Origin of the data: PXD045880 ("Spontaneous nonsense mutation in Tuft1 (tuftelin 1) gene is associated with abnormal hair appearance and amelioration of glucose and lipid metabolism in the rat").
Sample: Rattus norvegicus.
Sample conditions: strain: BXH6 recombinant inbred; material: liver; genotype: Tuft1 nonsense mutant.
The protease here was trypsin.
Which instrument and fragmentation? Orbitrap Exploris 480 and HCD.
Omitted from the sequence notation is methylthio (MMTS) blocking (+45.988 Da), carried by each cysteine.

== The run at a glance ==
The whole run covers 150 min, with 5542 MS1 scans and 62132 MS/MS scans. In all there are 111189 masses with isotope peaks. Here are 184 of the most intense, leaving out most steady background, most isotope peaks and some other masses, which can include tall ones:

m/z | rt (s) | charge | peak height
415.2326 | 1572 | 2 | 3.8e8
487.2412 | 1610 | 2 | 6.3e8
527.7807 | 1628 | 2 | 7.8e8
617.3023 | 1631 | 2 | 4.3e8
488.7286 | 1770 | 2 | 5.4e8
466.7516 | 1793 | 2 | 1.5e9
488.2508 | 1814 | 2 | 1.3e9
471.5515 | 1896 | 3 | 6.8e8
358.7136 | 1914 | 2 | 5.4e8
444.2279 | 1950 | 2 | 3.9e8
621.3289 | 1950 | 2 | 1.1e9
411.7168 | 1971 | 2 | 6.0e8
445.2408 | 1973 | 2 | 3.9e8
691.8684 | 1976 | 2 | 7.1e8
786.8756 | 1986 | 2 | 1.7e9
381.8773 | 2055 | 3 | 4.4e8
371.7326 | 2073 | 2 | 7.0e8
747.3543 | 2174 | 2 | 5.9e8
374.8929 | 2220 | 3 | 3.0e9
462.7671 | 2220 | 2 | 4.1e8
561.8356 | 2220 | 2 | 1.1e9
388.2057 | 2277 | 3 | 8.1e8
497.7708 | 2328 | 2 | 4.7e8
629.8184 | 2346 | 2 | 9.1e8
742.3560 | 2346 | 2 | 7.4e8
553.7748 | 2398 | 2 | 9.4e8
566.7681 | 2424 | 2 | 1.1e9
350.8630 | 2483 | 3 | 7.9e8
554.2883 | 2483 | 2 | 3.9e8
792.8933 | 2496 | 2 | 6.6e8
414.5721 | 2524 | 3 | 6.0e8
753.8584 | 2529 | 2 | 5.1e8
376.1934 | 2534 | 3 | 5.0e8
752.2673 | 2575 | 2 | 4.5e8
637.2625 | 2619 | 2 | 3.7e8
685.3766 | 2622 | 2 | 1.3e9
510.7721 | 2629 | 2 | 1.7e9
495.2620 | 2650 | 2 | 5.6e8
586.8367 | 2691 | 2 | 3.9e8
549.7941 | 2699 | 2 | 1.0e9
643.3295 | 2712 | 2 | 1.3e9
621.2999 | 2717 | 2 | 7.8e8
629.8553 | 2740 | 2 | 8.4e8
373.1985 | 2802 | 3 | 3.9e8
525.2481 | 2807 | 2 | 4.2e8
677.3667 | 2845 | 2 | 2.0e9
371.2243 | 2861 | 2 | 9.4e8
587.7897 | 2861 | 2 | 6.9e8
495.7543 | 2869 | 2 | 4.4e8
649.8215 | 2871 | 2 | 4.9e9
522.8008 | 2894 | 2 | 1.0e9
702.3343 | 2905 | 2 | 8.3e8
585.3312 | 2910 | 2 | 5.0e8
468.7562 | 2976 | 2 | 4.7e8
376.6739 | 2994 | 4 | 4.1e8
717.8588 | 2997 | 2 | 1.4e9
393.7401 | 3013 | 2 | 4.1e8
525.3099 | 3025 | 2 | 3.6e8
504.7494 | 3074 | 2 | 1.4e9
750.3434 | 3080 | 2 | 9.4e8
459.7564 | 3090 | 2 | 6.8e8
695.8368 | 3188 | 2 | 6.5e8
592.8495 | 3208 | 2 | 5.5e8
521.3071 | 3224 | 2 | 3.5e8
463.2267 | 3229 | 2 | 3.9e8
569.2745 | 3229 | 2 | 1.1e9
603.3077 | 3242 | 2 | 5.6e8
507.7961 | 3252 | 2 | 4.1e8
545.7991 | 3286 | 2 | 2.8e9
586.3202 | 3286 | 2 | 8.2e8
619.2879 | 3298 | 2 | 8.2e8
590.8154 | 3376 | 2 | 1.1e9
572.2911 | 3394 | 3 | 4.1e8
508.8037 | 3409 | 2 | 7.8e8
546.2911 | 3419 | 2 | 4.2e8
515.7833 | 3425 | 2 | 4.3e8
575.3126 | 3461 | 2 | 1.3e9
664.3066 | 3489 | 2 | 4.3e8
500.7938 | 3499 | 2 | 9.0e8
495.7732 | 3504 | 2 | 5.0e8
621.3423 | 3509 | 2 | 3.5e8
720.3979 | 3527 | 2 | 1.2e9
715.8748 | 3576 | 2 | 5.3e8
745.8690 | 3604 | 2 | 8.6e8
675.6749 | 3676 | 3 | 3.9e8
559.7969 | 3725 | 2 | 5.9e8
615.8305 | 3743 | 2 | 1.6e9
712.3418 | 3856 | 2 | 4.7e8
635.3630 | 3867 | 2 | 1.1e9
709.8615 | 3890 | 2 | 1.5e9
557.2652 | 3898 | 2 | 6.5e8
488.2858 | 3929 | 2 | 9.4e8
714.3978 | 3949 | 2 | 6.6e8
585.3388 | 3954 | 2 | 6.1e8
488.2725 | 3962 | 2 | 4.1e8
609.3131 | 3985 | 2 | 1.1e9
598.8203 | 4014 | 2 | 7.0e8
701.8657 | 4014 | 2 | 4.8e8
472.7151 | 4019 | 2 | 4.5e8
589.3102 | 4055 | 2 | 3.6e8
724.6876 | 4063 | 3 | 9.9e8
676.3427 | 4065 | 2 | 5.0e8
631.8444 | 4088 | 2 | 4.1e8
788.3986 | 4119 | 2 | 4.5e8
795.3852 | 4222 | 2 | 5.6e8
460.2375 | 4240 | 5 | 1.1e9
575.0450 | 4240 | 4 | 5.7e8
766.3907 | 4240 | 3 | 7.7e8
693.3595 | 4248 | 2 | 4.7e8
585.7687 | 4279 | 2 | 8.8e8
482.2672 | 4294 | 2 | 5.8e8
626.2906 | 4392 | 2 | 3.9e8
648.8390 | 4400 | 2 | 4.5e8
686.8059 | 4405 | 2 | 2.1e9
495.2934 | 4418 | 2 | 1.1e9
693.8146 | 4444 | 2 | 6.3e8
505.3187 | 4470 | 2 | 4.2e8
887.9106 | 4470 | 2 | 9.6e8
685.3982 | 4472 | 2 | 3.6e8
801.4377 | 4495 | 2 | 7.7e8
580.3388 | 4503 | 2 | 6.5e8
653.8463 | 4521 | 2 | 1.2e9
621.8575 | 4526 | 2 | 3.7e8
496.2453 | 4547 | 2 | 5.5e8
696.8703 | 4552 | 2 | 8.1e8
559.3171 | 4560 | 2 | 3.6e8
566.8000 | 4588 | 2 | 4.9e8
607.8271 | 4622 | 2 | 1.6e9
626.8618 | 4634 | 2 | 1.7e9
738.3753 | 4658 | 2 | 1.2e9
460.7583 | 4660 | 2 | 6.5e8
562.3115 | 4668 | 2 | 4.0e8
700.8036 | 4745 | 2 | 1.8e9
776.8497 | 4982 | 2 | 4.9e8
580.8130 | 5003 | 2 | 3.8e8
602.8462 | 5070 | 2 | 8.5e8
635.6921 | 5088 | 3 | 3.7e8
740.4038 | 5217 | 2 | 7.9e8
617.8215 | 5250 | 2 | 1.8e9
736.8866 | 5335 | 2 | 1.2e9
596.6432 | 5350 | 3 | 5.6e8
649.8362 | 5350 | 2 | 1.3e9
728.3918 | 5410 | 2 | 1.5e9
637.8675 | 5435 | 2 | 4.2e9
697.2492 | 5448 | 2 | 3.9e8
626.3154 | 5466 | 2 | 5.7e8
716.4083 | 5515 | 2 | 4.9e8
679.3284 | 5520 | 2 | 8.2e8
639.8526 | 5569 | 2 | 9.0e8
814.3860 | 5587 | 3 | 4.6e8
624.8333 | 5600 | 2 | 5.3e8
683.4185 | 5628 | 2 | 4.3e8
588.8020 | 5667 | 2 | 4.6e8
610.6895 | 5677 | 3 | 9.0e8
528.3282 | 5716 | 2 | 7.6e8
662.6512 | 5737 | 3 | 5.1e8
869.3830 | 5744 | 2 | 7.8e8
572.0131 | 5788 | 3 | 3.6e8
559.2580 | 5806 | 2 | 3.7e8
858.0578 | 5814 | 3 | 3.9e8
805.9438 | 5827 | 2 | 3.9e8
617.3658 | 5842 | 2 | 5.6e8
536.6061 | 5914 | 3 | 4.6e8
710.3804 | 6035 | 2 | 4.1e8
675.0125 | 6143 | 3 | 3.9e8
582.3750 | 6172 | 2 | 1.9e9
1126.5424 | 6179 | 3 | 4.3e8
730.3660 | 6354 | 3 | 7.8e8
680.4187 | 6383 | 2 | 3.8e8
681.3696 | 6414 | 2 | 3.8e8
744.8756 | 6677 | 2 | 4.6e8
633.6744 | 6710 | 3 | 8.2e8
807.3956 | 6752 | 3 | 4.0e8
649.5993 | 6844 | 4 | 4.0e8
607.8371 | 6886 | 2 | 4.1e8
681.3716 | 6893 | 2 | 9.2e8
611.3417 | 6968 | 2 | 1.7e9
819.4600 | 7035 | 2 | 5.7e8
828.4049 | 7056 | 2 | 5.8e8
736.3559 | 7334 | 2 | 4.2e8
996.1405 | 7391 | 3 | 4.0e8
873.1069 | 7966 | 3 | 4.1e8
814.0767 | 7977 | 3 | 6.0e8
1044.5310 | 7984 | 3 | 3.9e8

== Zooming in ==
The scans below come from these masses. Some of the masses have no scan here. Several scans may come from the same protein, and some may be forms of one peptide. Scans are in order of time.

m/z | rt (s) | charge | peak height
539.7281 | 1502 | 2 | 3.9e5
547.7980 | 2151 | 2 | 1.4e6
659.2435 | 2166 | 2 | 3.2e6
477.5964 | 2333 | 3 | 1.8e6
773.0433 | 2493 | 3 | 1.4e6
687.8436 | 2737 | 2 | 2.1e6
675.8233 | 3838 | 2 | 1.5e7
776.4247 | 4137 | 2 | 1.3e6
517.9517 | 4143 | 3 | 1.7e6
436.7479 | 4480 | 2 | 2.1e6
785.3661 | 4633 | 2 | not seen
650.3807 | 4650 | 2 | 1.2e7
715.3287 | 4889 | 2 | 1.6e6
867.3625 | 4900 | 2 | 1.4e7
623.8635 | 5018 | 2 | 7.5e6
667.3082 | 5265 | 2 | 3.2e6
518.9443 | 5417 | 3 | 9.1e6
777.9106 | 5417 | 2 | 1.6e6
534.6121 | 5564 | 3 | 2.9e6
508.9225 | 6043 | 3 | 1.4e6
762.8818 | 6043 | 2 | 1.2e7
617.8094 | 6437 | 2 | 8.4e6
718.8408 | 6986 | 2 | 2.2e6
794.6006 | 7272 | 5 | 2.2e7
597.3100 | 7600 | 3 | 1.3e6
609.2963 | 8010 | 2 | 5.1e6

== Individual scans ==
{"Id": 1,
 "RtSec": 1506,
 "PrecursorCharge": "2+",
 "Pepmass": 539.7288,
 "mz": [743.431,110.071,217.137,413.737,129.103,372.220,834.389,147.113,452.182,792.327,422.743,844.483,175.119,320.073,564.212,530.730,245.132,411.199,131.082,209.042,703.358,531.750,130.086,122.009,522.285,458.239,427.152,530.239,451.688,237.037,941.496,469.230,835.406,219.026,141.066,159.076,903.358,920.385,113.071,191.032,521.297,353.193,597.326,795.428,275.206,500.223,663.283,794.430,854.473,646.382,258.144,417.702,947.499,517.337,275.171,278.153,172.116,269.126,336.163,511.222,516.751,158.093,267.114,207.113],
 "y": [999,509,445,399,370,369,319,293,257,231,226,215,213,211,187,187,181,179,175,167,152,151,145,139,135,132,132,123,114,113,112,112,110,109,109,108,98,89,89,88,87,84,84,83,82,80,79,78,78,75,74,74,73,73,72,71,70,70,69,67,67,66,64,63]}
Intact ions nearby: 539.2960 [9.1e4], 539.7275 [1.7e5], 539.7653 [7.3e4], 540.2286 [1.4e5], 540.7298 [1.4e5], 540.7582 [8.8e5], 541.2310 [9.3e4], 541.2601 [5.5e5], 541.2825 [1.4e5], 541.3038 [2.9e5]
Fragment assignments: 147.113: y1 | 278.153: y2 | 427.152: y3 | 564.212: y4 | 663.283: y5 | 792.327: y6 | 920.385: y7 | 511.222: y8 2+ | 159.076: b2 | 129.103: y1-H2O | 130.086: y1-NH3 | 903.358: y7-NH3 | 451.688: y7-H2O 2+ | 452.182: y7-NH3 2+ | 141.066: b2-H2O | 269.126: b3-H2O | 131.082: a2 | 530.730: precursor-H2O 2+ | 110.071: Imm-H
Putative peptide: GTQEVHCMK
Match probability: 99%
Could also be: none found
From: E3 ubiquitin-protein ligase TRIM21 (Trim21, D4ACF2)

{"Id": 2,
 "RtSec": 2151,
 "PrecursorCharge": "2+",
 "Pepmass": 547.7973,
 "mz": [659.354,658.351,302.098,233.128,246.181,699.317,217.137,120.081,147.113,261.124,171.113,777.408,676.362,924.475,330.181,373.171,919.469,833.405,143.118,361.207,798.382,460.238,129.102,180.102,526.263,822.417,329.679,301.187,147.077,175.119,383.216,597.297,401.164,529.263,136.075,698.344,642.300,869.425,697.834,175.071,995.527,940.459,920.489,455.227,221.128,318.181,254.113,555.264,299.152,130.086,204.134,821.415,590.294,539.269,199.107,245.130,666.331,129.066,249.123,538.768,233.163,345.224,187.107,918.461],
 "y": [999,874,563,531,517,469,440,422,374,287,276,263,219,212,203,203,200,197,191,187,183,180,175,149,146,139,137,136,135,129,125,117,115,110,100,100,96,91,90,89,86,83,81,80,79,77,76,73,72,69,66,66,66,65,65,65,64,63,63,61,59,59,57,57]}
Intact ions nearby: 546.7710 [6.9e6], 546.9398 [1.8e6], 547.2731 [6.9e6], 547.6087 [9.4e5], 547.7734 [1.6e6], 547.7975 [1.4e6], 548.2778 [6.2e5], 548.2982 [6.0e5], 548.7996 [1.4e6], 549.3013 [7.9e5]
Fragment assignments: 147.113: y1 | 204.134: y2 | 676.362: y7 | 777.408: y8 | 924.475: y9 | 171.113: b2 | 318.181: b3 | 129.102: y1-H2O | 130.086: y1-NH3 | 187.107: y2-NH3 | 658.351: y7-H2O | 329.679: y7-H2O 2+ | 143.118: a2 | 120.081: Imm-F
Putative peptide: VAFTGSTQVGK
Match probability: 99%
Could also be: none found
From: Aldehyde dehydrogenase 1A1 (Aldh1a1, P51647)
Probable second peptide in the scan: MLPTAGQAAVGSGDAHR/3 at m/z 546.94, with 175.119: y1 | 245.130: b2 | 383.216: y3 | 555.264: y5 | 642.300: y6 | 699.317: y7 | 798.382: y8 | 869.425: y9 | 940.459: y10

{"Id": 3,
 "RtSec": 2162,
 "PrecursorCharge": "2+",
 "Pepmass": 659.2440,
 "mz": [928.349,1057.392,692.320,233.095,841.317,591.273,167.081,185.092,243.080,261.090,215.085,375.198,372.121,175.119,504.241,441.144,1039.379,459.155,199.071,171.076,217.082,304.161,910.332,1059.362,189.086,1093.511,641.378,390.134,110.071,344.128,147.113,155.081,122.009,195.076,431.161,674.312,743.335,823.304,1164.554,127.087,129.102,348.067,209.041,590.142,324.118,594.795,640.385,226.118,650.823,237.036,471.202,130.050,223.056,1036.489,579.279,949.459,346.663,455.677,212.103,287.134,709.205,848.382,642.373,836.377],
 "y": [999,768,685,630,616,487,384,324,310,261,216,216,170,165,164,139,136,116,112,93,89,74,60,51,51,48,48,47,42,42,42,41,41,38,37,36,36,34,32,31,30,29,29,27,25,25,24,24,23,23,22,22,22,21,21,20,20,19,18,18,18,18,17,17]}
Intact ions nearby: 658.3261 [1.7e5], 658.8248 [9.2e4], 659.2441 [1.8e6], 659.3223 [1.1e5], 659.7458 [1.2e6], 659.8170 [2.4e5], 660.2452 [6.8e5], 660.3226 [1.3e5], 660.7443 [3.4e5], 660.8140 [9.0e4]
Fragment assignments: 175.119: y1 | 304.161: y2 | 375.198: y3 | 504.241: y4 | 591.273: y5 | 692.320: y6 | 346.663: y6 2+ | 841.317: y7 | 928.349: y8 | 1057.392: y9 | 261.090: b2 | 390.134: b3 | 287.134: y2-NH3 | 674.312: y6-H2O | 823.304: y7-H2O | 910.332: y8-H2O | 455.677: y8-H2O 2+ | 1039.379: y9-H2O | 243.080: b2-H2O | 372.121: b3-H2O | 459.155: b4-H2O | 709.205: b6-H2O | 233.095: a2 | 171.076: TS-H2O internal | 189.086: TS internal | 199.071: ES-H2O internal | 209.041: SC-CO internal | 217.082: ES internal | 237.036: SC internal
Putative peptide: EMESCTSEAER
Match probability: 99%
Could also be: none found
From: Proline dehydrogenase (Prodh, F1MAR6)

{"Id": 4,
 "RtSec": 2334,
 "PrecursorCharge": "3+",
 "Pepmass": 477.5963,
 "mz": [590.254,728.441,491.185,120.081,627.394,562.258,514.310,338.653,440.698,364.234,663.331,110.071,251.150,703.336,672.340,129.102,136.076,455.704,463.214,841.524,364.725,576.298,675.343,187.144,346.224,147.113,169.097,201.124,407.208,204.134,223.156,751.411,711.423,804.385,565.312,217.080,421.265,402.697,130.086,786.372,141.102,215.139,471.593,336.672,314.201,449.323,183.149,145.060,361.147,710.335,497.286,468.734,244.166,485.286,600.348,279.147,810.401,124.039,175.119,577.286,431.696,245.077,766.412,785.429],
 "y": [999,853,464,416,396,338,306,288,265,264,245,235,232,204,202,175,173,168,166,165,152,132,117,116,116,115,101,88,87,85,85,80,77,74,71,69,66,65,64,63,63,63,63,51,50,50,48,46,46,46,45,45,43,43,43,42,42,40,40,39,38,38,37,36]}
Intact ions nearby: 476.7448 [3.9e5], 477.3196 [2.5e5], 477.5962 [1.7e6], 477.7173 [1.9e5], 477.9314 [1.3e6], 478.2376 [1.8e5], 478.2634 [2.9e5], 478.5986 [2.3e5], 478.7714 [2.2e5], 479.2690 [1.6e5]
Fragment assignments: 147.113: y1 | 244.166: y2 | 514.310: y4 | 627.394: y5 | 314.201: y5 2+ | 728.441: y6 | 364.725: y6 2+ | 841.524: y7 | 421.265: y7 2+ | 491.185: b5 | 590.254: b6 | 703.336: b7 | 804.385: b8 | 402.697: b8 2+ | 129.102: y1-H2O | 130.086: y1-NH3 | 497.286: y4-NH3 | 786.372: b8-H2O | 562.258: a6 | 675.343: a7 | 471.593: precursor-H2O 3+ | 187.144: IT-CO internal | 215.139: IT internal | 485.286: TLNR internal
Putative peptide: RGCAGVITLNRPK
Match probability: 99%
Could also be: none found
From: 3-hydroxyisobutyryl-CoA hydrolase, mitochondrial (Hibch, Q5XIE6)
Probable second peptide in the scan: SGFSLGSDGK/2 at m/z 477.73, with 145.060: b2 | 204.134: y2 | 463.214: y5 | 576.298: y6 | 663.331: y7 | 810.401: y8

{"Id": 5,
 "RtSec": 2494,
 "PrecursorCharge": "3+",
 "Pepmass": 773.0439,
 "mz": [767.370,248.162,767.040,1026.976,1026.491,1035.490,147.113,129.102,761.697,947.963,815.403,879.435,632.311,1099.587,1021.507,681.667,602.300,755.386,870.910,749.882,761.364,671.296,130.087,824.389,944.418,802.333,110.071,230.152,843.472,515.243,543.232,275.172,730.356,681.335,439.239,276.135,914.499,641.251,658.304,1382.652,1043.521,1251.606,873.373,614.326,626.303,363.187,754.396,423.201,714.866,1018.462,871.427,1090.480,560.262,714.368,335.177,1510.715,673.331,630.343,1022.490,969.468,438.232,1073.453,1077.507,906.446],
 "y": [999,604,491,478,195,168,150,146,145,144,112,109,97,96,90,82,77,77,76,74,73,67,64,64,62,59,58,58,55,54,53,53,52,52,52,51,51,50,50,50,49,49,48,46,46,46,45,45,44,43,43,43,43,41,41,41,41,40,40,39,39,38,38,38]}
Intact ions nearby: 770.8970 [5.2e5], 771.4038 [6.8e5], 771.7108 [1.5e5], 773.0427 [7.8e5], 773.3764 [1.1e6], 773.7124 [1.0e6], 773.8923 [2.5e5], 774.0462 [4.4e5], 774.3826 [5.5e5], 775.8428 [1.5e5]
Fragment assignments: 147.113: y1 | 248.162: y2 | 363.187: y3 | 630.343: y6 | 843.472: y8 | 914.499: y9 | 1099.587: y11 | 614.326: y12 2+ | 714.368: y14 2+ | 749.882: y15 2+ | 815.403: y16 2+ | 879.435: y17 2+ | 947.963: y18 2+ | 632.311: y18 3+ | 1021.507: y19 2+ | 681.335: y19 3+ | 730.356: y20 3+ | 276.135: b2 | 423.201: b3 | 560.262: b4 | 1090.480: b9 | 1035.490: b19 2+ | 129.102: y1-H2O | 130.087: y1-NH3 | 230.152: y2-H2O | 870.910: y17-NH3 2+ | 543.232: b4-NH3 | 671.296: b5-NH3 | 802.333: b6-NH3 | 873.373: b7-NH3 | 944.418: b8-NH3 | 1073.453: b9-NH3 | 969.468: b18-NH3 2+ | 1026.491: b19-H2O 2+ | 1026.976: b19-NH3 2+ | 1077.507: b20-NH3 2+ | 767.040: precursor-H2O 3+ | 767.370: precursor-NH3 3+ | 110.071: Imm-H | 681.667: y19 3+ 13C | 714.866: y14 2+ 13C
Putative peptide: QFFHQMAAEQGQAGRPAVDTK
Match probability: 99%
Could also be: none found
From: Proline dehydrogenase (Prodh, F1MAR6)

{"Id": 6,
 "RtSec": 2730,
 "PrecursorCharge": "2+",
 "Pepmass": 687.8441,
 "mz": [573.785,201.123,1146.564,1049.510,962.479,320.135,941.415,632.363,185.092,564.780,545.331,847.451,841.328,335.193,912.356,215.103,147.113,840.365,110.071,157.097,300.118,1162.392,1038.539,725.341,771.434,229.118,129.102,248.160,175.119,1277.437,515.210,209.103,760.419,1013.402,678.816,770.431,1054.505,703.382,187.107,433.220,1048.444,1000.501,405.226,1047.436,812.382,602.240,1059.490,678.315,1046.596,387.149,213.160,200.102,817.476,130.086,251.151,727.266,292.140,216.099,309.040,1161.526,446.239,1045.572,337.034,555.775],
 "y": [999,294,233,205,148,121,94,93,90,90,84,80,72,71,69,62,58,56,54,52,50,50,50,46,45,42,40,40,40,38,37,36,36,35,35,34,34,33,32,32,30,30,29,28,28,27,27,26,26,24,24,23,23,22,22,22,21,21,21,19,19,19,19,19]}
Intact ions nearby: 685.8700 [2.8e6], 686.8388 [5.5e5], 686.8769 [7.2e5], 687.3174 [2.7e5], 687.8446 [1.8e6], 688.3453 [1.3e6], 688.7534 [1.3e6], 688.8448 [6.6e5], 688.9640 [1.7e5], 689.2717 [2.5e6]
Fragment assignments: 147.113: y1 | 248.160: y2 | 335.193: y3 | 545.331: y5 | 632.363: y6 | 760.419: y7 | 847.451: y8 | 962.479: y9 | 1049.510: y10 | 1146.564: y11 | 573.785: y11 2+ | 229.118: b2 | 129.102: y1-H2O | 130.086: y1-NH3 | 564.780: y11-H2O 2+ | 201.123: a2 | 157.097: PS-CO internal | 185.092: PS internal | 216.099: SQ internal | 300.118: PSD internal | 387.149: PSDS internal | 515.210: PSDSQ internal | 602.240: PSDSQS internal
Putative peptide: DIPSDSQSPISTK
Match probability: 99%
Could also be: none found
From: Myb-binding protein 1A (Mybbp1a, O35821)

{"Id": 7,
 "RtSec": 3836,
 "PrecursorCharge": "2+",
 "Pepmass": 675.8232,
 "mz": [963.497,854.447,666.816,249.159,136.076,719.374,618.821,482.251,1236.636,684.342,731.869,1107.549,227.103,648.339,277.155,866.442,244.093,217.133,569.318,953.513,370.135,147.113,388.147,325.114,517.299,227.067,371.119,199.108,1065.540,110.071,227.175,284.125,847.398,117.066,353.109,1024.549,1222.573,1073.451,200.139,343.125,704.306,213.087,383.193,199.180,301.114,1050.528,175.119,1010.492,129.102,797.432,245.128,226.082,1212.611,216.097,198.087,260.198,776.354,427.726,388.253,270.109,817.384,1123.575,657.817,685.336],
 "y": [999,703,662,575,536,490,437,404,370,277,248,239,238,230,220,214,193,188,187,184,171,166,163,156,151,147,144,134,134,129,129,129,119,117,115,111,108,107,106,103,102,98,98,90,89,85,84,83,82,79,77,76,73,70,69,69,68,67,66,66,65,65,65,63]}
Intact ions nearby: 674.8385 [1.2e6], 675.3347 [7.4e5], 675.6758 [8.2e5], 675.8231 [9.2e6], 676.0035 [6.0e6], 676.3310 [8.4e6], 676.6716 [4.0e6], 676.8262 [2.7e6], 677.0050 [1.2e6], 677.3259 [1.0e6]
Fragment assignments: 147.113: y1 | 260.198: y2 | 388.253: y3 | 517.299: y4 | 648.339: y5 | 719.374: y6 | 866.442: y7 | 963.497: y8 | 482.251: y8 2+ | 1050.528: y9 | 1107.549: y10 | 1222.573: y11 | 244.093: b2 | 301.114: b3 | 388.147: b4 | 129.102: y1-H2O | 226.082: b2-H2O | 227.067: b2-NH3 | 370.135: b4-H2O | 371.119: b4-NH3 | 216.097: a2 | 666.816: precursor-H2O 2+ | 217.133: PF-CO internal | 245.128: PF internal | 704.306: PFAMEQ internal
Putative peptide: QDGSPFAMEQIK
Match probability: 99%
Could also be: none found
From: 3-hydroxyisobutyryl-CoA hydrolase, mitochondrial (Hibch, Q5XIE6)

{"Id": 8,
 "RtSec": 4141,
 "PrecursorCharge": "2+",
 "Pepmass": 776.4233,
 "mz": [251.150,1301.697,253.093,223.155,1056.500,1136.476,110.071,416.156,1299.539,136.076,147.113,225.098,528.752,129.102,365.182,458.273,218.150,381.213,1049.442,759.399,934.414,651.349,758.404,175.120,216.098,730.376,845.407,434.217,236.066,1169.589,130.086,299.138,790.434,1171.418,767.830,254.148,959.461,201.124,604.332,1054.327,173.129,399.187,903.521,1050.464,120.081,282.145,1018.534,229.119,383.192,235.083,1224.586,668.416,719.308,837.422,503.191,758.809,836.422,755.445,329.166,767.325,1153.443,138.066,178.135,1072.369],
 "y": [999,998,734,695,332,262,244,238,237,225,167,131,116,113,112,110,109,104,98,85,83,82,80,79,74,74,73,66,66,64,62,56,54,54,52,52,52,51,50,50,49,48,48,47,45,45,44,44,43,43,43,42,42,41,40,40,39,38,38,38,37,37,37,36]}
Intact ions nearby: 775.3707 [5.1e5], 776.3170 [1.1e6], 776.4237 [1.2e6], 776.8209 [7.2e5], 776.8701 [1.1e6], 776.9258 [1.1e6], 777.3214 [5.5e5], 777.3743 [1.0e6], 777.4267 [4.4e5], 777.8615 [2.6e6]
Fragment assignments: 147.113: y1 | 434.217: y4 | 604.332: y6 | 790.434: y8 | 903.521: y9 | 1018.534: y10 | 1301.697: y13 | 651.349: y13 2+ | 251.150: b2 | 129.102: y1-H2O | 130.086: y1-NH3 | 223.155: a2 | 173.129: IS-CO internal | 201.124: IS internal | 229.119: DI internal | 399.187: PSVD internal | 110.071: Imm-H
Putative peptide: HLPSVDISVAVATDK
Match probability: 99%
Could also be: none found
From: Dihydrolipoamide acetyltransferase component of pyruvate dehydrogenase complex (Pdhx, A0ABK0LDD1)

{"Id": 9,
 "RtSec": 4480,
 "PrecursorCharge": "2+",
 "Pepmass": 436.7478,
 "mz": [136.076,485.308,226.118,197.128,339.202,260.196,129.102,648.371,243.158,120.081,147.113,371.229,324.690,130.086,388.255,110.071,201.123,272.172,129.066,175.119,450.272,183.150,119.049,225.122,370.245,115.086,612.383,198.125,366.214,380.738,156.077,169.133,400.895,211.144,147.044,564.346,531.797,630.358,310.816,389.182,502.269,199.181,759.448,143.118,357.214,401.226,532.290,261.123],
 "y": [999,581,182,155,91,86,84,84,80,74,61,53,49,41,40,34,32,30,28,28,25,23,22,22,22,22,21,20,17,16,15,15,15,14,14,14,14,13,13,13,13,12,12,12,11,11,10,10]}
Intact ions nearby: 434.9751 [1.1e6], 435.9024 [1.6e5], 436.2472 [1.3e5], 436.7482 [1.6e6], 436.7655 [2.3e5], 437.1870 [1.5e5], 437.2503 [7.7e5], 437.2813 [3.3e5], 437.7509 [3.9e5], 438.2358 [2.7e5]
Fragment assignments: 147.113: y1 | 260.196: y2 | 388.255: y3 | 485.308: y4 | 243.158: y4 2+ | 648.371: y5 | 324.690: y5 2+ | 225.122: b2 | 129.102: y1-H2O | 130.086: y1-NH3 | 370.245: y3-H2O | 371.229: y3-NH3 | 197.128: a2 | 198.125: PQ-CO internal | 226.118: PQ internal | 261.123: YP internal | 339.202: PQL internal | 389.182: YPQ internal | 502.269: IYPQ internal | 136.076: Imm-Y
Putative peptide: [Gln->pyro-Glu]-QIYPQLK
Match probability: 99%
Could also be: none found
From: 3-hydroxyisobutyryl-CoA hydrolase, mitochondrial (Hibch, Q5XIE6)

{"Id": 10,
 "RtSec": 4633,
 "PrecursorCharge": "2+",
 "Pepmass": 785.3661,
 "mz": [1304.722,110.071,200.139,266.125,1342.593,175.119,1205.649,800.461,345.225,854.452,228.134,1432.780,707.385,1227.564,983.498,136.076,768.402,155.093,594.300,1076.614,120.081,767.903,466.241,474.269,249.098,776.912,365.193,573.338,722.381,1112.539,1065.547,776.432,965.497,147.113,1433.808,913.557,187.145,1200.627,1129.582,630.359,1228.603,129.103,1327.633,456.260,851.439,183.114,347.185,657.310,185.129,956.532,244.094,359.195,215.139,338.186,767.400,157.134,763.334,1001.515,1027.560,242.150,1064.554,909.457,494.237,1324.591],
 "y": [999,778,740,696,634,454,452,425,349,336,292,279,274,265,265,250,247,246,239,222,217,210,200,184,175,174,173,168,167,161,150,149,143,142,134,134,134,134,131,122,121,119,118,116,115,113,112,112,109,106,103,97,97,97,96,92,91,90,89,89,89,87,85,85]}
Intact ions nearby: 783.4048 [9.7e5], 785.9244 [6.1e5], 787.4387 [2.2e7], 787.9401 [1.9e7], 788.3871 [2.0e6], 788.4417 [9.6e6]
Fragment assignments: 175.119: y1 | 338.186: y2 | 466.241: y3 | 594.300: y4 | 707.385: y5 | 854.452: y6 | 983.498: y7 | 1112.539: y8 | 1227.564: y9 | 1342.593: y10 | 228.134: b2 | 1324.591: y10-H2O | 200.139: a2 | 120.081: Imm-F | 136.076: Imm-Y
Putative peptide: NLDDEEFLQQYR
Match probability: 99%
Could also be: none found
From: Phosducin-like protein (Pdcl, Q63737)

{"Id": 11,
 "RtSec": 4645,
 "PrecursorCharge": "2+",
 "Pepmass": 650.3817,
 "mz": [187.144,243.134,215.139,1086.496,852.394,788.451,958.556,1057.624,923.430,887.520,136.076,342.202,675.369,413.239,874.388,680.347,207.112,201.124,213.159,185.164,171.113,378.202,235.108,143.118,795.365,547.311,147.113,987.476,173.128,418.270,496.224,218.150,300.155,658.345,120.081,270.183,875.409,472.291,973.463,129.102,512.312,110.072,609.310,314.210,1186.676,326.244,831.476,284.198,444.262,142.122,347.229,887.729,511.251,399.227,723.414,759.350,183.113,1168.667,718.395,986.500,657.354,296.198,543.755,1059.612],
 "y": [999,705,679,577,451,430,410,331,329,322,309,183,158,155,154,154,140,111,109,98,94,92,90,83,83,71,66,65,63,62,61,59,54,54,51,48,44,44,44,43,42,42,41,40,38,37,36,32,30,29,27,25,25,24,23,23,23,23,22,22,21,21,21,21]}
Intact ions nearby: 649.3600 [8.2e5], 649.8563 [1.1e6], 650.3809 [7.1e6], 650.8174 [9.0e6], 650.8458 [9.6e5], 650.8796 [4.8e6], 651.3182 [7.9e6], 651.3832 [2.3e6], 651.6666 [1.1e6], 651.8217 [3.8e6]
Fragment assignments: 147.113: y1 | 218.150: y2 | 418.270: y4 | 547.311: y5 | 675.369: y6 | 788.451: y7 | 887.520: y8 | 444.262: y8 2+ | 958.556: y9 | 1057.624: y10 | 1186.676: y11 | 243.134: b2 | 342.202: b3 | 413.239: b4 | 512.312: b5 | 129.102: y1-H2O | 201.124: y2-NH3 | 657.354: y6-H2O | 658.345: y6-NH3 | 1168.667: y11-H2O | 215.139: a2 | 314.210: a3 | 143.118: VA-CO internal | 171.113: VA internal | 185.164: VL-CO internal | 213.159: VL internal | 270.183: VAV internal | 284.198: AVL internal | 300.155: EVA internal | 399.227: EVAV internal
Putative peptide: LEVAVLQESIAK
Match probability: 99%
Could also be: none found
From: Proline dehydrogenase (Prodh, F1MAR6)

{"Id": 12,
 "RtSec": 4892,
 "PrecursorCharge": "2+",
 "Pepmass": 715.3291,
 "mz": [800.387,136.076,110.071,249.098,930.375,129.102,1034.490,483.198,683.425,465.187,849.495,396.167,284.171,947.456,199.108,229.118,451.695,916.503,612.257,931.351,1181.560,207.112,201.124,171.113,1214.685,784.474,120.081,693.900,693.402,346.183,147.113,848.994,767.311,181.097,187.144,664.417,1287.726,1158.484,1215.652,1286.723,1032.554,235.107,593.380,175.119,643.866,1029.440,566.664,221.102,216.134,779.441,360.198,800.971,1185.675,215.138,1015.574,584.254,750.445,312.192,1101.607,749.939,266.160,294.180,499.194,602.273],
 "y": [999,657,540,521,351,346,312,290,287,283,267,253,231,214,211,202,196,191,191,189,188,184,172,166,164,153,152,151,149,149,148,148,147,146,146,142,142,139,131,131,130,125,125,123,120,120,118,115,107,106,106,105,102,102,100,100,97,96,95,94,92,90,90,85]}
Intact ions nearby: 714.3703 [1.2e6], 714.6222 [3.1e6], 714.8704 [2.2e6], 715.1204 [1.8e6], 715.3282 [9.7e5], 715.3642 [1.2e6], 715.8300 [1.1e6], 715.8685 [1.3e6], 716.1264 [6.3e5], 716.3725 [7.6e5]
Fragment assignments: 175.119: y1 | 346.183: y3 | 800.387: y7 | 947.456: y8 | 1034.490: y9 | 1181.560: y10 | 249.098: b2 | 396.167: b3 | 483.198: b4 | 465.187: b4-H2O | 612.257: b5-H2O | 221.102: a2 | 110.071: Imm-H | 120.081: Imm-F
Putative peptide: [Gln->pyro-Glu]-QHFSFPLEDGNR
Match probability: 99%
Could also be: none found
From: Myb-binding protein 1A (Mybbp1a, O35821)

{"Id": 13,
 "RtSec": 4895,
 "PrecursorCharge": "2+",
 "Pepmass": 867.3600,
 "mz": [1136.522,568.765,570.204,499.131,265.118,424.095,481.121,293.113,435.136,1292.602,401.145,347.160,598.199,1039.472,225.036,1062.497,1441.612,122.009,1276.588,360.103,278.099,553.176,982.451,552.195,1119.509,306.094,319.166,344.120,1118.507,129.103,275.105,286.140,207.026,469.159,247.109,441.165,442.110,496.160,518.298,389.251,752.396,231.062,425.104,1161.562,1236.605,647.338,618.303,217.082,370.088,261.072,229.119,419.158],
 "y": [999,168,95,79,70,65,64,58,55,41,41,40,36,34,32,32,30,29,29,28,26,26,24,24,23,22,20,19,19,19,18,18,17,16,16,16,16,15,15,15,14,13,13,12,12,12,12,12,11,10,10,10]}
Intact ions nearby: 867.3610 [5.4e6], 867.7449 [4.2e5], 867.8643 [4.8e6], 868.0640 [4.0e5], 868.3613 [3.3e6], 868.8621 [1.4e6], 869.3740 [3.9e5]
Fragment assignments: 389.251: y3 | 518.298: y4 | 647.338: y5 | 982.451: y8 | 1039.472: y9 | 1136.522: y10 | 568.765: y10 2+ | 618.303: y11 2+ | 1292.602: y12 | 1441.612: y13 | 293.113: b2 | 442.110: b3 | 499.131: b4 | 598.199: b5 | 1118.507: y10-H2O | 1119.509: y10-NH3 | 275.105: b2-H2O | 424.095: b3-H2O | 481.121: b4-H2O | 265.118: a2 | 570.204: a5 | 207.026: CG internal | 306.094: CGV internal | 370.088: YCG internal | 469.159: YCGV internal
Putative peptide: EYCGVPGDGYEELTR
Match probability: 99%
Could also be: none found
From: Protein AMBP (Ambp, Q64240)
Probable second peptide in the scan: DDEVDVDGTVEEDLGK/2 at m/z 867.88, with 231.062: b2 | 360.103: b3 | 1062.497: y10 | 1161.562: y11 | 1276.588: y12

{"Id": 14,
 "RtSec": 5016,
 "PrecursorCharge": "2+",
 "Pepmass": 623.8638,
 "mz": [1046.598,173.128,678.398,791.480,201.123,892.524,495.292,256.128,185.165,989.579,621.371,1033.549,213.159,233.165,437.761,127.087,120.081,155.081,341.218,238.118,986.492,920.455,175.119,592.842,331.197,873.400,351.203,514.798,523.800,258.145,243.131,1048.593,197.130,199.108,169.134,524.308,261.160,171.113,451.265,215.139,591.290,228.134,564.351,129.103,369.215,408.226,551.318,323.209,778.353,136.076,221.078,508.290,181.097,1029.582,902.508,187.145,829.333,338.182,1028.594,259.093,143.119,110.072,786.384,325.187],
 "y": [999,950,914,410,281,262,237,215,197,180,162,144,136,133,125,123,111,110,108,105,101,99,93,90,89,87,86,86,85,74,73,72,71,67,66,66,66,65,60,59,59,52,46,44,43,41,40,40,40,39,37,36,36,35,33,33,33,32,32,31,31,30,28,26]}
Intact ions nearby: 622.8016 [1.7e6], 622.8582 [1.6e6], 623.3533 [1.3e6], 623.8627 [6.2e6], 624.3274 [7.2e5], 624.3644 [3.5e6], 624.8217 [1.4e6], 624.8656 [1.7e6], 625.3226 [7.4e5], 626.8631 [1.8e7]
Fragment assignments: 175.119: y1 | 338.182: y2 | 451.265: y3 | 564.351: y4 | 621.371: y5 | 678.398: y6 | 791.480: y7 | 892.524: y8 | 989.579: y9 | 495.292: y9 2+ | 1046.598: y10 | 523.800: y10 2+ | 201.123: b2 | 258.145: b3 | 437.761: y8-H2O 2+ | 1028.594: y10-H2O | 514.798: y10-H2O 2+ | 551.318: b6-H2O | 173.128: a2 | 127.087: GP-CO internal | 143.119: LG-CO internal | 155.081: GP internal | 171.113: LG internal | 181.097: PT-H2O internal | 187.145: TL-CO internal | 197.130: TL-H2O internal | 199.108: PT internal | 215.139: TL internal | 228.134: LGG internal | 238.118: GPT-H2O internal | 256.128: GPT internal | 341.218: LGGL internal | 369.215: GPTL internal | 136.076: Imm-Y
Putative peptide: TVGPTLGGLLYR
Match probability: 99%
Could also be: none found
From: Solute carrier family 22 member 18 (Slc67a1, Q6AY78)

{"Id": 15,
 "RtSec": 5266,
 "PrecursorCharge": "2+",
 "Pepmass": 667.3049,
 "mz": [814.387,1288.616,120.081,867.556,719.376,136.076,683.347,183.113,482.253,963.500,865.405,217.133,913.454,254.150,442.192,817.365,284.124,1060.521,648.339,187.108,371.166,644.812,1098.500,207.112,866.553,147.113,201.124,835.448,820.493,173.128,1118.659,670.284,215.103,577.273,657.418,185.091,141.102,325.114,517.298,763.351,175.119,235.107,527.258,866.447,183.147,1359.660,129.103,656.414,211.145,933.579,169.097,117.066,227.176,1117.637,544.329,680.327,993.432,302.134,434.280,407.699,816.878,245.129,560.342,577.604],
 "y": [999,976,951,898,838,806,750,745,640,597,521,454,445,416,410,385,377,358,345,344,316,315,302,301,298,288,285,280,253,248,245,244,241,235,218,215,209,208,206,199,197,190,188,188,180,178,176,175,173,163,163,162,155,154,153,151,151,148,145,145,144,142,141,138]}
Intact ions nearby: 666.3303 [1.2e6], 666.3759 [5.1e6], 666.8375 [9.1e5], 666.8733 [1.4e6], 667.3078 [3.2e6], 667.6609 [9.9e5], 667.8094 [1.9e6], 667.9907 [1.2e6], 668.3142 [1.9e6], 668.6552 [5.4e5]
Compared with scan 7, the neutral mass is about 17.04 Da lighter. Shared peaks include scan 7's y1, y4, y5, y6, y7, y8 and y8 2+.
Fragment assignments: 147.113: y1 | 517.298: y4 | 648.339: y5 | 719.376: y6 | 866.447: y7 | 963.500: y8 | 482.253: y8 2+ | 129.103: y1-H2O | 120.081: Imm-F
Putative peptide: [Gln->pyro-Glu]-QDGSPFAMEQIK
Match probability: 90%
Could also be: none found
From: 3-hydroxyisobutyryl-CoA hydrolase, mitochondrial (Hibch, Q5XIE6)

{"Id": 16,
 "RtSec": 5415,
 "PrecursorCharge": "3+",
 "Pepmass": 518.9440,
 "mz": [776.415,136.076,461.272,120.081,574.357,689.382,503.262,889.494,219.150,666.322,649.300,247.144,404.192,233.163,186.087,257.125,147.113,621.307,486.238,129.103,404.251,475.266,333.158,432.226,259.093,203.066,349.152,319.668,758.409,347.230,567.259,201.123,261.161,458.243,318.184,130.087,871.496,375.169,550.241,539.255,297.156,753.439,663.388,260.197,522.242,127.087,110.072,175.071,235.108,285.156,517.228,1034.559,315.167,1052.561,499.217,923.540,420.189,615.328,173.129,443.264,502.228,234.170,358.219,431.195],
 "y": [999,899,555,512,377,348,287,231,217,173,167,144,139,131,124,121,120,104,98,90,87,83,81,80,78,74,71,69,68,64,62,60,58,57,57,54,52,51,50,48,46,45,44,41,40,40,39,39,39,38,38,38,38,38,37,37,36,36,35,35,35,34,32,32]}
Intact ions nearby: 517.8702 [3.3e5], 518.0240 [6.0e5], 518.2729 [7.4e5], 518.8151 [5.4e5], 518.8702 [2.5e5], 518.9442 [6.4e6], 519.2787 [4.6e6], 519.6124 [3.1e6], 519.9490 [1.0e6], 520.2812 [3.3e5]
Fragment assignments: 147.113: y1 | 260.197: y2 | 347.230: y3 | 404.251: y4 | 461.272: y5 | 574.357: y6 | 689.382: y7 | 776.415: y8 | 889.494: y9 | 1052.561: y10 | 247.144: b2 | 318.184: b3 | 432.226: b4 | 503.262: b5 | 666.322: b6 | 129.103: y1-H2O | 130.087: y1-NH3 | 443.264: y5-H2O | 758.409: y8-H2O | 871.496: y9-H2O | 1034.559: y10-H2O | 486.238: b5-NH3 | 649.300: b6-NH3 | 219.150: a2 | 475.266: a5 | 173.129: LS-CO internal | 175.071: SD-CO internal | 186.087: AN internal | 201.123: LS internal | 203.066: SD internal | 235.108: AY internal | 257.125: ANA internal | 315.167: LGGS internal | 333.158: FAN internal | 349.152: NAY internal | 404.192: FANA internal | 420.189: ANAY internal | 120.081: Imm-F | 136.076: Imm-Y
Putative peptide: VFANAYLSDLGGSIK
Match probability: 99%
Could also be: none found
From: Aldehyde dehydrogenase 1A1 (Aldh1a1, P51647)

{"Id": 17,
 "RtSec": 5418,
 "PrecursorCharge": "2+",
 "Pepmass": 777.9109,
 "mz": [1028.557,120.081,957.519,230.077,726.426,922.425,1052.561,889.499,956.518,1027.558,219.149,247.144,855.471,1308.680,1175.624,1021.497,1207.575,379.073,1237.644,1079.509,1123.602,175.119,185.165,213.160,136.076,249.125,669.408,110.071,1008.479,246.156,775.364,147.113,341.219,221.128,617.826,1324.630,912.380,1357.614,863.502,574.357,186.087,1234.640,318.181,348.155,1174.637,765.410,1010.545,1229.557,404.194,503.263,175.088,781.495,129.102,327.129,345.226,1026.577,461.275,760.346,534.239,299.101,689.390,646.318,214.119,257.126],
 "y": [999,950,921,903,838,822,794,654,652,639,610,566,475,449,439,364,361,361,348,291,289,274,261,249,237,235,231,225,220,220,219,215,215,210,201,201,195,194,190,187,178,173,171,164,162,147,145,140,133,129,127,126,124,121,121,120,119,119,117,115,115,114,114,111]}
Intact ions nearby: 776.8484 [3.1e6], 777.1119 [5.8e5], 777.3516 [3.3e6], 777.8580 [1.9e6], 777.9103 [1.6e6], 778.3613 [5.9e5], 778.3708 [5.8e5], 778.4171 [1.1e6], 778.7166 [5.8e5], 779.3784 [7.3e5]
Same neutral mass as scan 16, at another charge and at about the same time. The peaks in common include scan 16's b3, b5, y1, y5, y6, y7, y9 and y10.
Fragment assignments: 147.113: y1 | 461.275: y5 | 574.357: y6 | 689.390: y7 | 889.499: y9 | 1052.561: y10 | 1123.602: y11 | 1237.644: y12 | 1308.680: y13 | 247.144: b2 | 318.181: b3 | 503.263: b5 | 129.102: y1-H2O | 219.149: a2 | 257.126: ANA internal | 404.194: FANA internal | 120.081: Imm-F | 136.076: Imm-Y
Putative peptide: VFANAYLSDLGGSIK
Match probability: 99%
Could also be: none found
From: Aldehyde dehydrogenase 1A1 (Aldh1a1, P51647)
Probable second peptide in the scan: DNCFATEGPNLVAR/2 at m/z 776.85, with 175.119: y1 | 230.077: b2 | 246.156: y2 | 345.226: y3 | 379.073: b3 | 669.408: y6 | 726.426: y7 | 855.471: y8 | 956.518: y9 | 1027.558: y10

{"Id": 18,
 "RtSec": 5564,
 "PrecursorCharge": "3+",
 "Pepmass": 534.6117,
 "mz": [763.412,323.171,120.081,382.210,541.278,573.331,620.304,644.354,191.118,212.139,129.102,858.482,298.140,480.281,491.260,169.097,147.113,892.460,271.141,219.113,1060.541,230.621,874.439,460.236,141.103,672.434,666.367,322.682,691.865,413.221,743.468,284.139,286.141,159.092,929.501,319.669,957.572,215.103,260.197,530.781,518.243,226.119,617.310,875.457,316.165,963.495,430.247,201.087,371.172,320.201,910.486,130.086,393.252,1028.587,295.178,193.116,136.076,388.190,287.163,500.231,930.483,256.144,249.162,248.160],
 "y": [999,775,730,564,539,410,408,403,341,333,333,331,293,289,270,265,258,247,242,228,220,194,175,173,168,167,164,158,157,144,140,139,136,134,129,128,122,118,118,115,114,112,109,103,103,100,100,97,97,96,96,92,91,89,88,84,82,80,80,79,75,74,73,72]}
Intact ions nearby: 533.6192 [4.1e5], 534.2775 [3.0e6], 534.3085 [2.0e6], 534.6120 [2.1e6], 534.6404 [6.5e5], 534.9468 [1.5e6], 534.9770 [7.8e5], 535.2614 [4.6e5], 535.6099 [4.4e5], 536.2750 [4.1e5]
Fragment assignments: 147.113: y1 | 393.252: y3 | 480.281: y4 | 666.367: y5 | 763.412: y6 | 382.210: y6 2+ | 892.460: y7 | 963.495: y8 | 1060.541: y9 | 530.781: y9 2+ | 691.865: y12 2+ | 219.113: b2 | 316.165: b3 | 413.221: b4 | 541.278: b5 | 129.102: y1-H2O | 130.086: y1-NH3 | 874.439: y7-H2O | 191.118: a2 | 141.103: AP-CO internal | 169.097: AP internal | 201.087: AE internal | 226.119: PQ internal | 256.144: PW-CO internal | 284.139: PW internal | 298.140: PAE internal | 323.171: PPQ internal | 371.172: PWS internal | 491.260: PPQPA internal | 518.243: PWSF internal | 617.310: PWSFV internal | 620.304: PPQPAE internal | 120.081: Imm-F | 159.092: Imm-W
Putative peptide: FAPPQPAEPWSFVK selected as M+1
Match probability: 90%
Could also be: none found
From: Liver carboxylesterase B-1 (Q63010) (or a close relative)

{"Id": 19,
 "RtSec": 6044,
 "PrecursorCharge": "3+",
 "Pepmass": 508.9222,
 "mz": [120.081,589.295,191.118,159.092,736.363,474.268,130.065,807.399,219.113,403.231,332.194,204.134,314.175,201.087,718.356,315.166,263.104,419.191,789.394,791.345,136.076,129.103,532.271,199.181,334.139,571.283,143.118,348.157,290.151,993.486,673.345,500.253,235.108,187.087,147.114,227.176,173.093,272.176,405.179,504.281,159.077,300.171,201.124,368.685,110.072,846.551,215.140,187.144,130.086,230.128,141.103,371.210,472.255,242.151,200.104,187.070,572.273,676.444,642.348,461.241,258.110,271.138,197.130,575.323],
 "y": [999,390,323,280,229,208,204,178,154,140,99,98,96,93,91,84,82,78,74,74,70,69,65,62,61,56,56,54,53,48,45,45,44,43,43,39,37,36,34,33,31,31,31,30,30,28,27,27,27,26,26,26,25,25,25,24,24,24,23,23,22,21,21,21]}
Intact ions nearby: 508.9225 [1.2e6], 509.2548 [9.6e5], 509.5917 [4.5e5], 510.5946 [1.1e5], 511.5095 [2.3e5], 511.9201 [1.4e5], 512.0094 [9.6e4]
Fragment assignments: 147.114: y1 | 204.134: y2 | 332.194: y3 | 403.231: y4 | 474.268: y5 | 589.295: y6 | 736.363: y7 | 368.685: y7 2+ | 807.399: y8 | 993.486: y9 | 219.113: b2 | 290.151: b3 | 419.191: b4 | 718.356: b6 | 789.394: b7 | 129.103: y1-H2O | 130.086: y1-NH3 | 315.166: y3-NH3 | 571.283: y6-H2O | 572.273: y6-NH3 | 191.118: a2 | 159.077: DA-CO internal | 173.093: AE-CO internal | 187.070: DA internal | 200.104: AQ internal | 201.087: AE internal | 235.108: FD-CO internal | 258.110: DAA internal | 263.104: FD internal | 271.138: AAQ internal | 272.176: LW-CO internal | 300.171: LW internal | 334.139: AFD internal | 348.157: FAE internal | 371.210: LWA internal | 405.179: AFDA internal | 461.241: FAEL internal | 500.253: AELW internal | 120.081: Imm-F | 159.092: Imm-W
Putative peptide: AFAELWAFDAAQGK
Match probability: 99%
Could also be: none found
From: Protein AMBP (Ambp, Q64240)

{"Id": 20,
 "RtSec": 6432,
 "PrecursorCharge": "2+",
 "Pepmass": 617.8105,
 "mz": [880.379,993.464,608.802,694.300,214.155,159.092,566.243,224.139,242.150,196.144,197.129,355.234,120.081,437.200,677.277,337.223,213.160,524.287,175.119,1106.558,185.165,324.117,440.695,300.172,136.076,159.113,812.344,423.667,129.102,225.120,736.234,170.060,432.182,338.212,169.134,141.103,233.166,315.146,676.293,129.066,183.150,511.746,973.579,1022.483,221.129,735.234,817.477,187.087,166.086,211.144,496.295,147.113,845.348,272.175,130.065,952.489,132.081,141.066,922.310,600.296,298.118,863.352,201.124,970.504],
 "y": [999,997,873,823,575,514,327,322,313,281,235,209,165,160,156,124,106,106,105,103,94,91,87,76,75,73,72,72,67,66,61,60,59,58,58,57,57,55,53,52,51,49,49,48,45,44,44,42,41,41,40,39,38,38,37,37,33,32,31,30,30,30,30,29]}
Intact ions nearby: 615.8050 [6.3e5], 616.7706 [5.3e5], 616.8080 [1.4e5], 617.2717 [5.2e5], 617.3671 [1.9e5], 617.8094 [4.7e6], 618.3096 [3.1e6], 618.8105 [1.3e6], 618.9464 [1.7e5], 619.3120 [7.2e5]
Fragment assignments: 175.119: y1 | 324.117: y2 | 437.200: y3 | 566.243: y4 | 694.300: y5 | 880.379: y6 | 440.695: y6 2+ | 993.464: y7 | 1106.558: y8 | 242.150: b2 | 355.234: b3 | 676.293: y5-H2O | 677.277: y5-NH3 | 863.352: y6-NH3 | 432.182: y6-NH3 2+ | 224.139: b2-H2O | 225.120: b2-NH3 | 337.223: b3-H2O | 338.212: b3-NH3 | 524.287: b4-NH3 | 214.155: a2 | 608.802: precursor-H2O 2+ | 272.175: LW-CO internal | 300.172: LW internal | 315.146: WQ internal | 159.092: Imm-W
Putative peptide: QLLWQELCR
Match probability: 99%
Could also be: none found
From: Proline dehydrogenase (Prodh, F1MAR6)

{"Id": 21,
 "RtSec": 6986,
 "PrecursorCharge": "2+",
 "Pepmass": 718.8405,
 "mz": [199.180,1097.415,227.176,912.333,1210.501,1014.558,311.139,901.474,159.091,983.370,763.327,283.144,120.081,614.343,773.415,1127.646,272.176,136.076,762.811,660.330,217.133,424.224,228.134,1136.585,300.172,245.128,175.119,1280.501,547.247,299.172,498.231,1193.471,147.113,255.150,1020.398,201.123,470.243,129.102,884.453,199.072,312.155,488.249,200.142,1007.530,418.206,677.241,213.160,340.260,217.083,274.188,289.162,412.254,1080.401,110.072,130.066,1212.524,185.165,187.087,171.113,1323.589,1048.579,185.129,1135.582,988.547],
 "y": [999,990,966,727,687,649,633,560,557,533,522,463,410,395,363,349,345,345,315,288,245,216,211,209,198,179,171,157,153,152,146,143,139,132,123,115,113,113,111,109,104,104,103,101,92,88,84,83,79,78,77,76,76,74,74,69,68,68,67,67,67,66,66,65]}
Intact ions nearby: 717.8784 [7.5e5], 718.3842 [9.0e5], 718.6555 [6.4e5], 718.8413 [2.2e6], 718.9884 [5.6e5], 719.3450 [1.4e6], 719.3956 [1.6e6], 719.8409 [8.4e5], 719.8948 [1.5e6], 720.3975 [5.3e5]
Fragment assignments: 175.119: y1 | 274.188: y2 | 614.343: y5 | 912.333: y7 | 983.370: y8 | 1097.415: y9 | 1210.501: y10 | 1323.589: y11 | 227.176: b2 | 340.260: b3 | 1193.471: y10-NH3 | 199.180: a2 | 200.142: LN-CO internal | 228.134: LN internal | 299.172: LNA internal | 412.254: LLNA internal | 159.091: Imm-W
Putative peptide: ILLNACCPGWVR
Match probability: 99%
Could also be: none found
From: Carbonyl reductase [NADPH] 1 (Cbr1, P47727)
Probable second peptide in the scan: FYIIQLLEEGGR/2 at m/z 719.39, with 289.162: y3 | 311.139: b2 | 418.206: y4 | 424.224: b3 | 547.247: y5 | 660.330: y6 | 773.415: y7 | 901.474: y8 | 1014.558: y9 | 1127.646: y10

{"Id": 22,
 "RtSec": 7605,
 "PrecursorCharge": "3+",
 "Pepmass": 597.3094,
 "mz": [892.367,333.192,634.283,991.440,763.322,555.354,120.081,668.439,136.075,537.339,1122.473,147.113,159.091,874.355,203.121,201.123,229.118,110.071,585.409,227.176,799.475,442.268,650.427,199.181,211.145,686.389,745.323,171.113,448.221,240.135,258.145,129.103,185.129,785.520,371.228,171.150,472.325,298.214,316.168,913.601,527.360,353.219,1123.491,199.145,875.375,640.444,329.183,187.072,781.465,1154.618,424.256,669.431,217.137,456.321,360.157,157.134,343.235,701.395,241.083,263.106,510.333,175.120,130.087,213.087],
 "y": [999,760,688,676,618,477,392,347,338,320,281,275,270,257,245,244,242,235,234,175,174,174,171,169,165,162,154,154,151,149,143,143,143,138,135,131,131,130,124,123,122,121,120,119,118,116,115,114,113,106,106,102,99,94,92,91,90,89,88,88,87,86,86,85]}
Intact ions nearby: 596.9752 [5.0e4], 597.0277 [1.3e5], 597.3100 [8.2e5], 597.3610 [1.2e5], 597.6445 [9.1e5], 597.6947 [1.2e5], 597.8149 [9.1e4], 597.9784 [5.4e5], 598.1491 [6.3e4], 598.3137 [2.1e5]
Fragment assignments: 147.113: y1 | 333.192: y2 | 448.221: y3 | 634.283: y5 | 763.322: y6 | 892.367: y7 | 991.440: y8 | 1122.473: y9 | 171.113: b2 | 258.145: b3 | 371.228: b4 | 555.354: b6 | 668.439: b7 | 799.475: b8 | 129.103: y1-H2O | 130.087: y1-NH3 | 316.168: y2-NH3 | 745.323: y6-H2O | 874.355: y7-H2O | 240.135: b3-H2O | 353.219: b4-H2O | 537.339: b6-H2O | 650.427: b7-H2O | 781.465: b8-H2O | 343.235: a4 | 527.360: a6 | 640.444: a7 | 157.134: IA-CO internal | 185.129: IA internal | 187.072: EG internal | 199.181: LI-CO internal | 201.123: SL internal | 227.176: LI internal | 229.118: VE internal | 298.214: LIA internal | 360.157: MVE internal | 159.091: Imm-W
Putative peptide: LGSLIALMVEEGEDWK
Match probability: 98%
Could also be: none found
From: Dihydrolipoamide acetyltransferase component of pyruvate dehydrogenase complex (Pdhx, A0ABK0LDD1)

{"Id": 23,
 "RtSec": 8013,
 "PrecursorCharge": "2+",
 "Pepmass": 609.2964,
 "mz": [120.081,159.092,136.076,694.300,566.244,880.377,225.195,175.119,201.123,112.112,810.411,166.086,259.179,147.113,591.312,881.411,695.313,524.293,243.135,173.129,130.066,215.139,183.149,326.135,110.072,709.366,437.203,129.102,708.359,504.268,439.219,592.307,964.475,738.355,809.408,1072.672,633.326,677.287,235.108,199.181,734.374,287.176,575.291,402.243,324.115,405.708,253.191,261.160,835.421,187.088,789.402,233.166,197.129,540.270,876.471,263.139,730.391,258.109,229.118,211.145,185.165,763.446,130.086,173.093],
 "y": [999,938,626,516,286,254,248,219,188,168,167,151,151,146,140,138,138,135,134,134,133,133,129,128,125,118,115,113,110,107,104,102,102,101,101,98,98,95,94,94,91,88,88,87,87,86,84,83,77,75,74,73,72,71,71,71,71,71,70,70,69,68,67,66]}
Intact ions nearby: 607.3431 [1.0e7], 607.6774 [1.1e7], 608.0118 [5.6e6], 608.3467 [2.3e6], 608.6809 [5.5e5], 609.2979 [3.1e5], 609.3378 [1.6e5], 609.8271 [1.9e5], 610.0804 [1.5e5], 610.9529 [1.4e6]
Against scan 20, the neutral mass is about 17.03 Da lighter. Shared peaks include scan 20's y1, y2, y3, y4, y5 and y6.
Fragment assignments: 175.119: y1 | 324.115: y2 | 437.203: y3 | 566.244: y4 | 694.300: y5 | 880.377: y6 | 524.293: b4 | 677.287: y5-NH3 | 876.471: b7-H2O | 197.129: a2 | 159.092: Imm-W
Putative peptide: [Gln->pyro-Glu]-QLLWQELCR
Match probability: 99%
Could also be: none found
From: Proline dehydrogenase (Prodh, F1MAR6)

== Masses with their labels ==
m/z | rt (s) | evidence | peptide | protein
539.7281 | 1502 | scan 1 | GTQEVHCMK | Trim21
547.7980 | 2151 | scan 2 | VAFTGSTQVGK | Aldh1a1
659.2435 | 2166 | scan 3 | EMESCTSEAER | Prodh
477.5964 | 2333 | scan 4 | RGCAGVITLNRPK | Hibch
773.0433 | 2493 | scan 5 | QFFHQMAAEQGQAGRPAVDTK | Prodh
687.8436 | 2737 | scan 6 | DIPSDSQSPISTK | Mybbp1a
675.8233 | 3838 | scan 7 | QDGSPFAMEQIK | Hibch
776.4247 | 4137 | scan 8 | HLPSVDISVAVATDK | Pdhx
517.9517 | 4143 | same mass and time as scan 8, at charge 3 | HLPSVDISVAVATDK | Pdhx
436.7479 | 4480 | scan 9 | [Gln->pyro-Glu]-QIYPQLK | Hibch
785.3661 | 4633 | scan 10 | NLDDEEFLQQYR | Pdcl
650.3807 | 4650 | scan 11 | LEVAVLQESIAK | Prodh
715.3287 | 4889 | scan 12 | [Gln->pyro-Glu]-QHFSFPLEDGNR | Mybbp1a
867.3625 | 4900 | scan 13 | EYCGVPGDGYEELTR | Ambp
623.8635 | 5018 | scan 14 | TVGPTLGGLLYR | Slc67a1
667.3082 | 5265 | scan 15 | [Gln->pyro-Glu]-QDGSPFAMEQIK | Hibch
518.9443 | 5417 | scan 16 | VFANAYLSDLGGSIK | Aldh1a1
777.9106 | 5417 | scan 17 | VFANAYLSDLGGSIK | Aldh1a1
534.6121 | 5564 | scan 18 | FAPPQPAEPWSFVK selected as M+1 | Liver carboxylesterase B-1 (Q63010) (or a close relative)
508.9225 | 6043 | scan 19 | AFAELWAFDAAQGK | Ambp
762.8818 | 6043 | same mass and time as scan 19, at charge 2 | AFAELWAFDAAQGK | Ambp
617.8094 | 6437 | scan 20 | QLLWQELCR | Prodh
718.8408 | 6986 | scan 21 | ILLNACCPGWVR | Cbr1
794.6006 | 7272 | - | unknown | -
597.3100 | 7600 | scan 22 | LGSLIALMVEEGEDWK | Pdhx
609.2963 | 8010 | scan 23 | [Gln->pyro-Glu]-QLLWQELCR | Prodh

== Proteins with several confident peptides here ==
- Scans 2, 16 and 17: 2 peptides of Aldehyde dehydrogenase 1A1 (Aldh1a1, P51647). These scans cover residues 114-128 and 242-252 of its 501 residues.
- Scans 3, 5, 11, 20 and 23: 4 peptides of Proline dehydrogenase (Prodh, F1MAR6). These scans cover residues 185-195, 282-314 and 606-614 of its 626 residues.
- Scans 4, 7, 9 and 15: 3 peptides of 3-hydroxyisobutyryl-CoA hydrolase, mitochondrial (Hibch, Q5XIE6). These scans cover residues 42-54, 66-72 and 285-296 of its 385 residues.
- Scans 6 and 12: 2 peptides of Myb-binding protein 1A (Mybbp1a, O35821). These scans cover residues 497-508 and 1159-1171 of its 1344 residues.
- Scans 8 and 22: 2 peptides of Dihydrolipoamide acetyltransferase component of pyruvate dehydrogenase complex (Pdhx, A0ABK0LDD1). These scans cover residues 156-171 and 391-405 of its 535 residues.
- Scans 13 and 19: 2 peptides of Protein AMBP (Ambp, Q64240). These scans cover residues 297-310 and 334-348 of its 349 residues.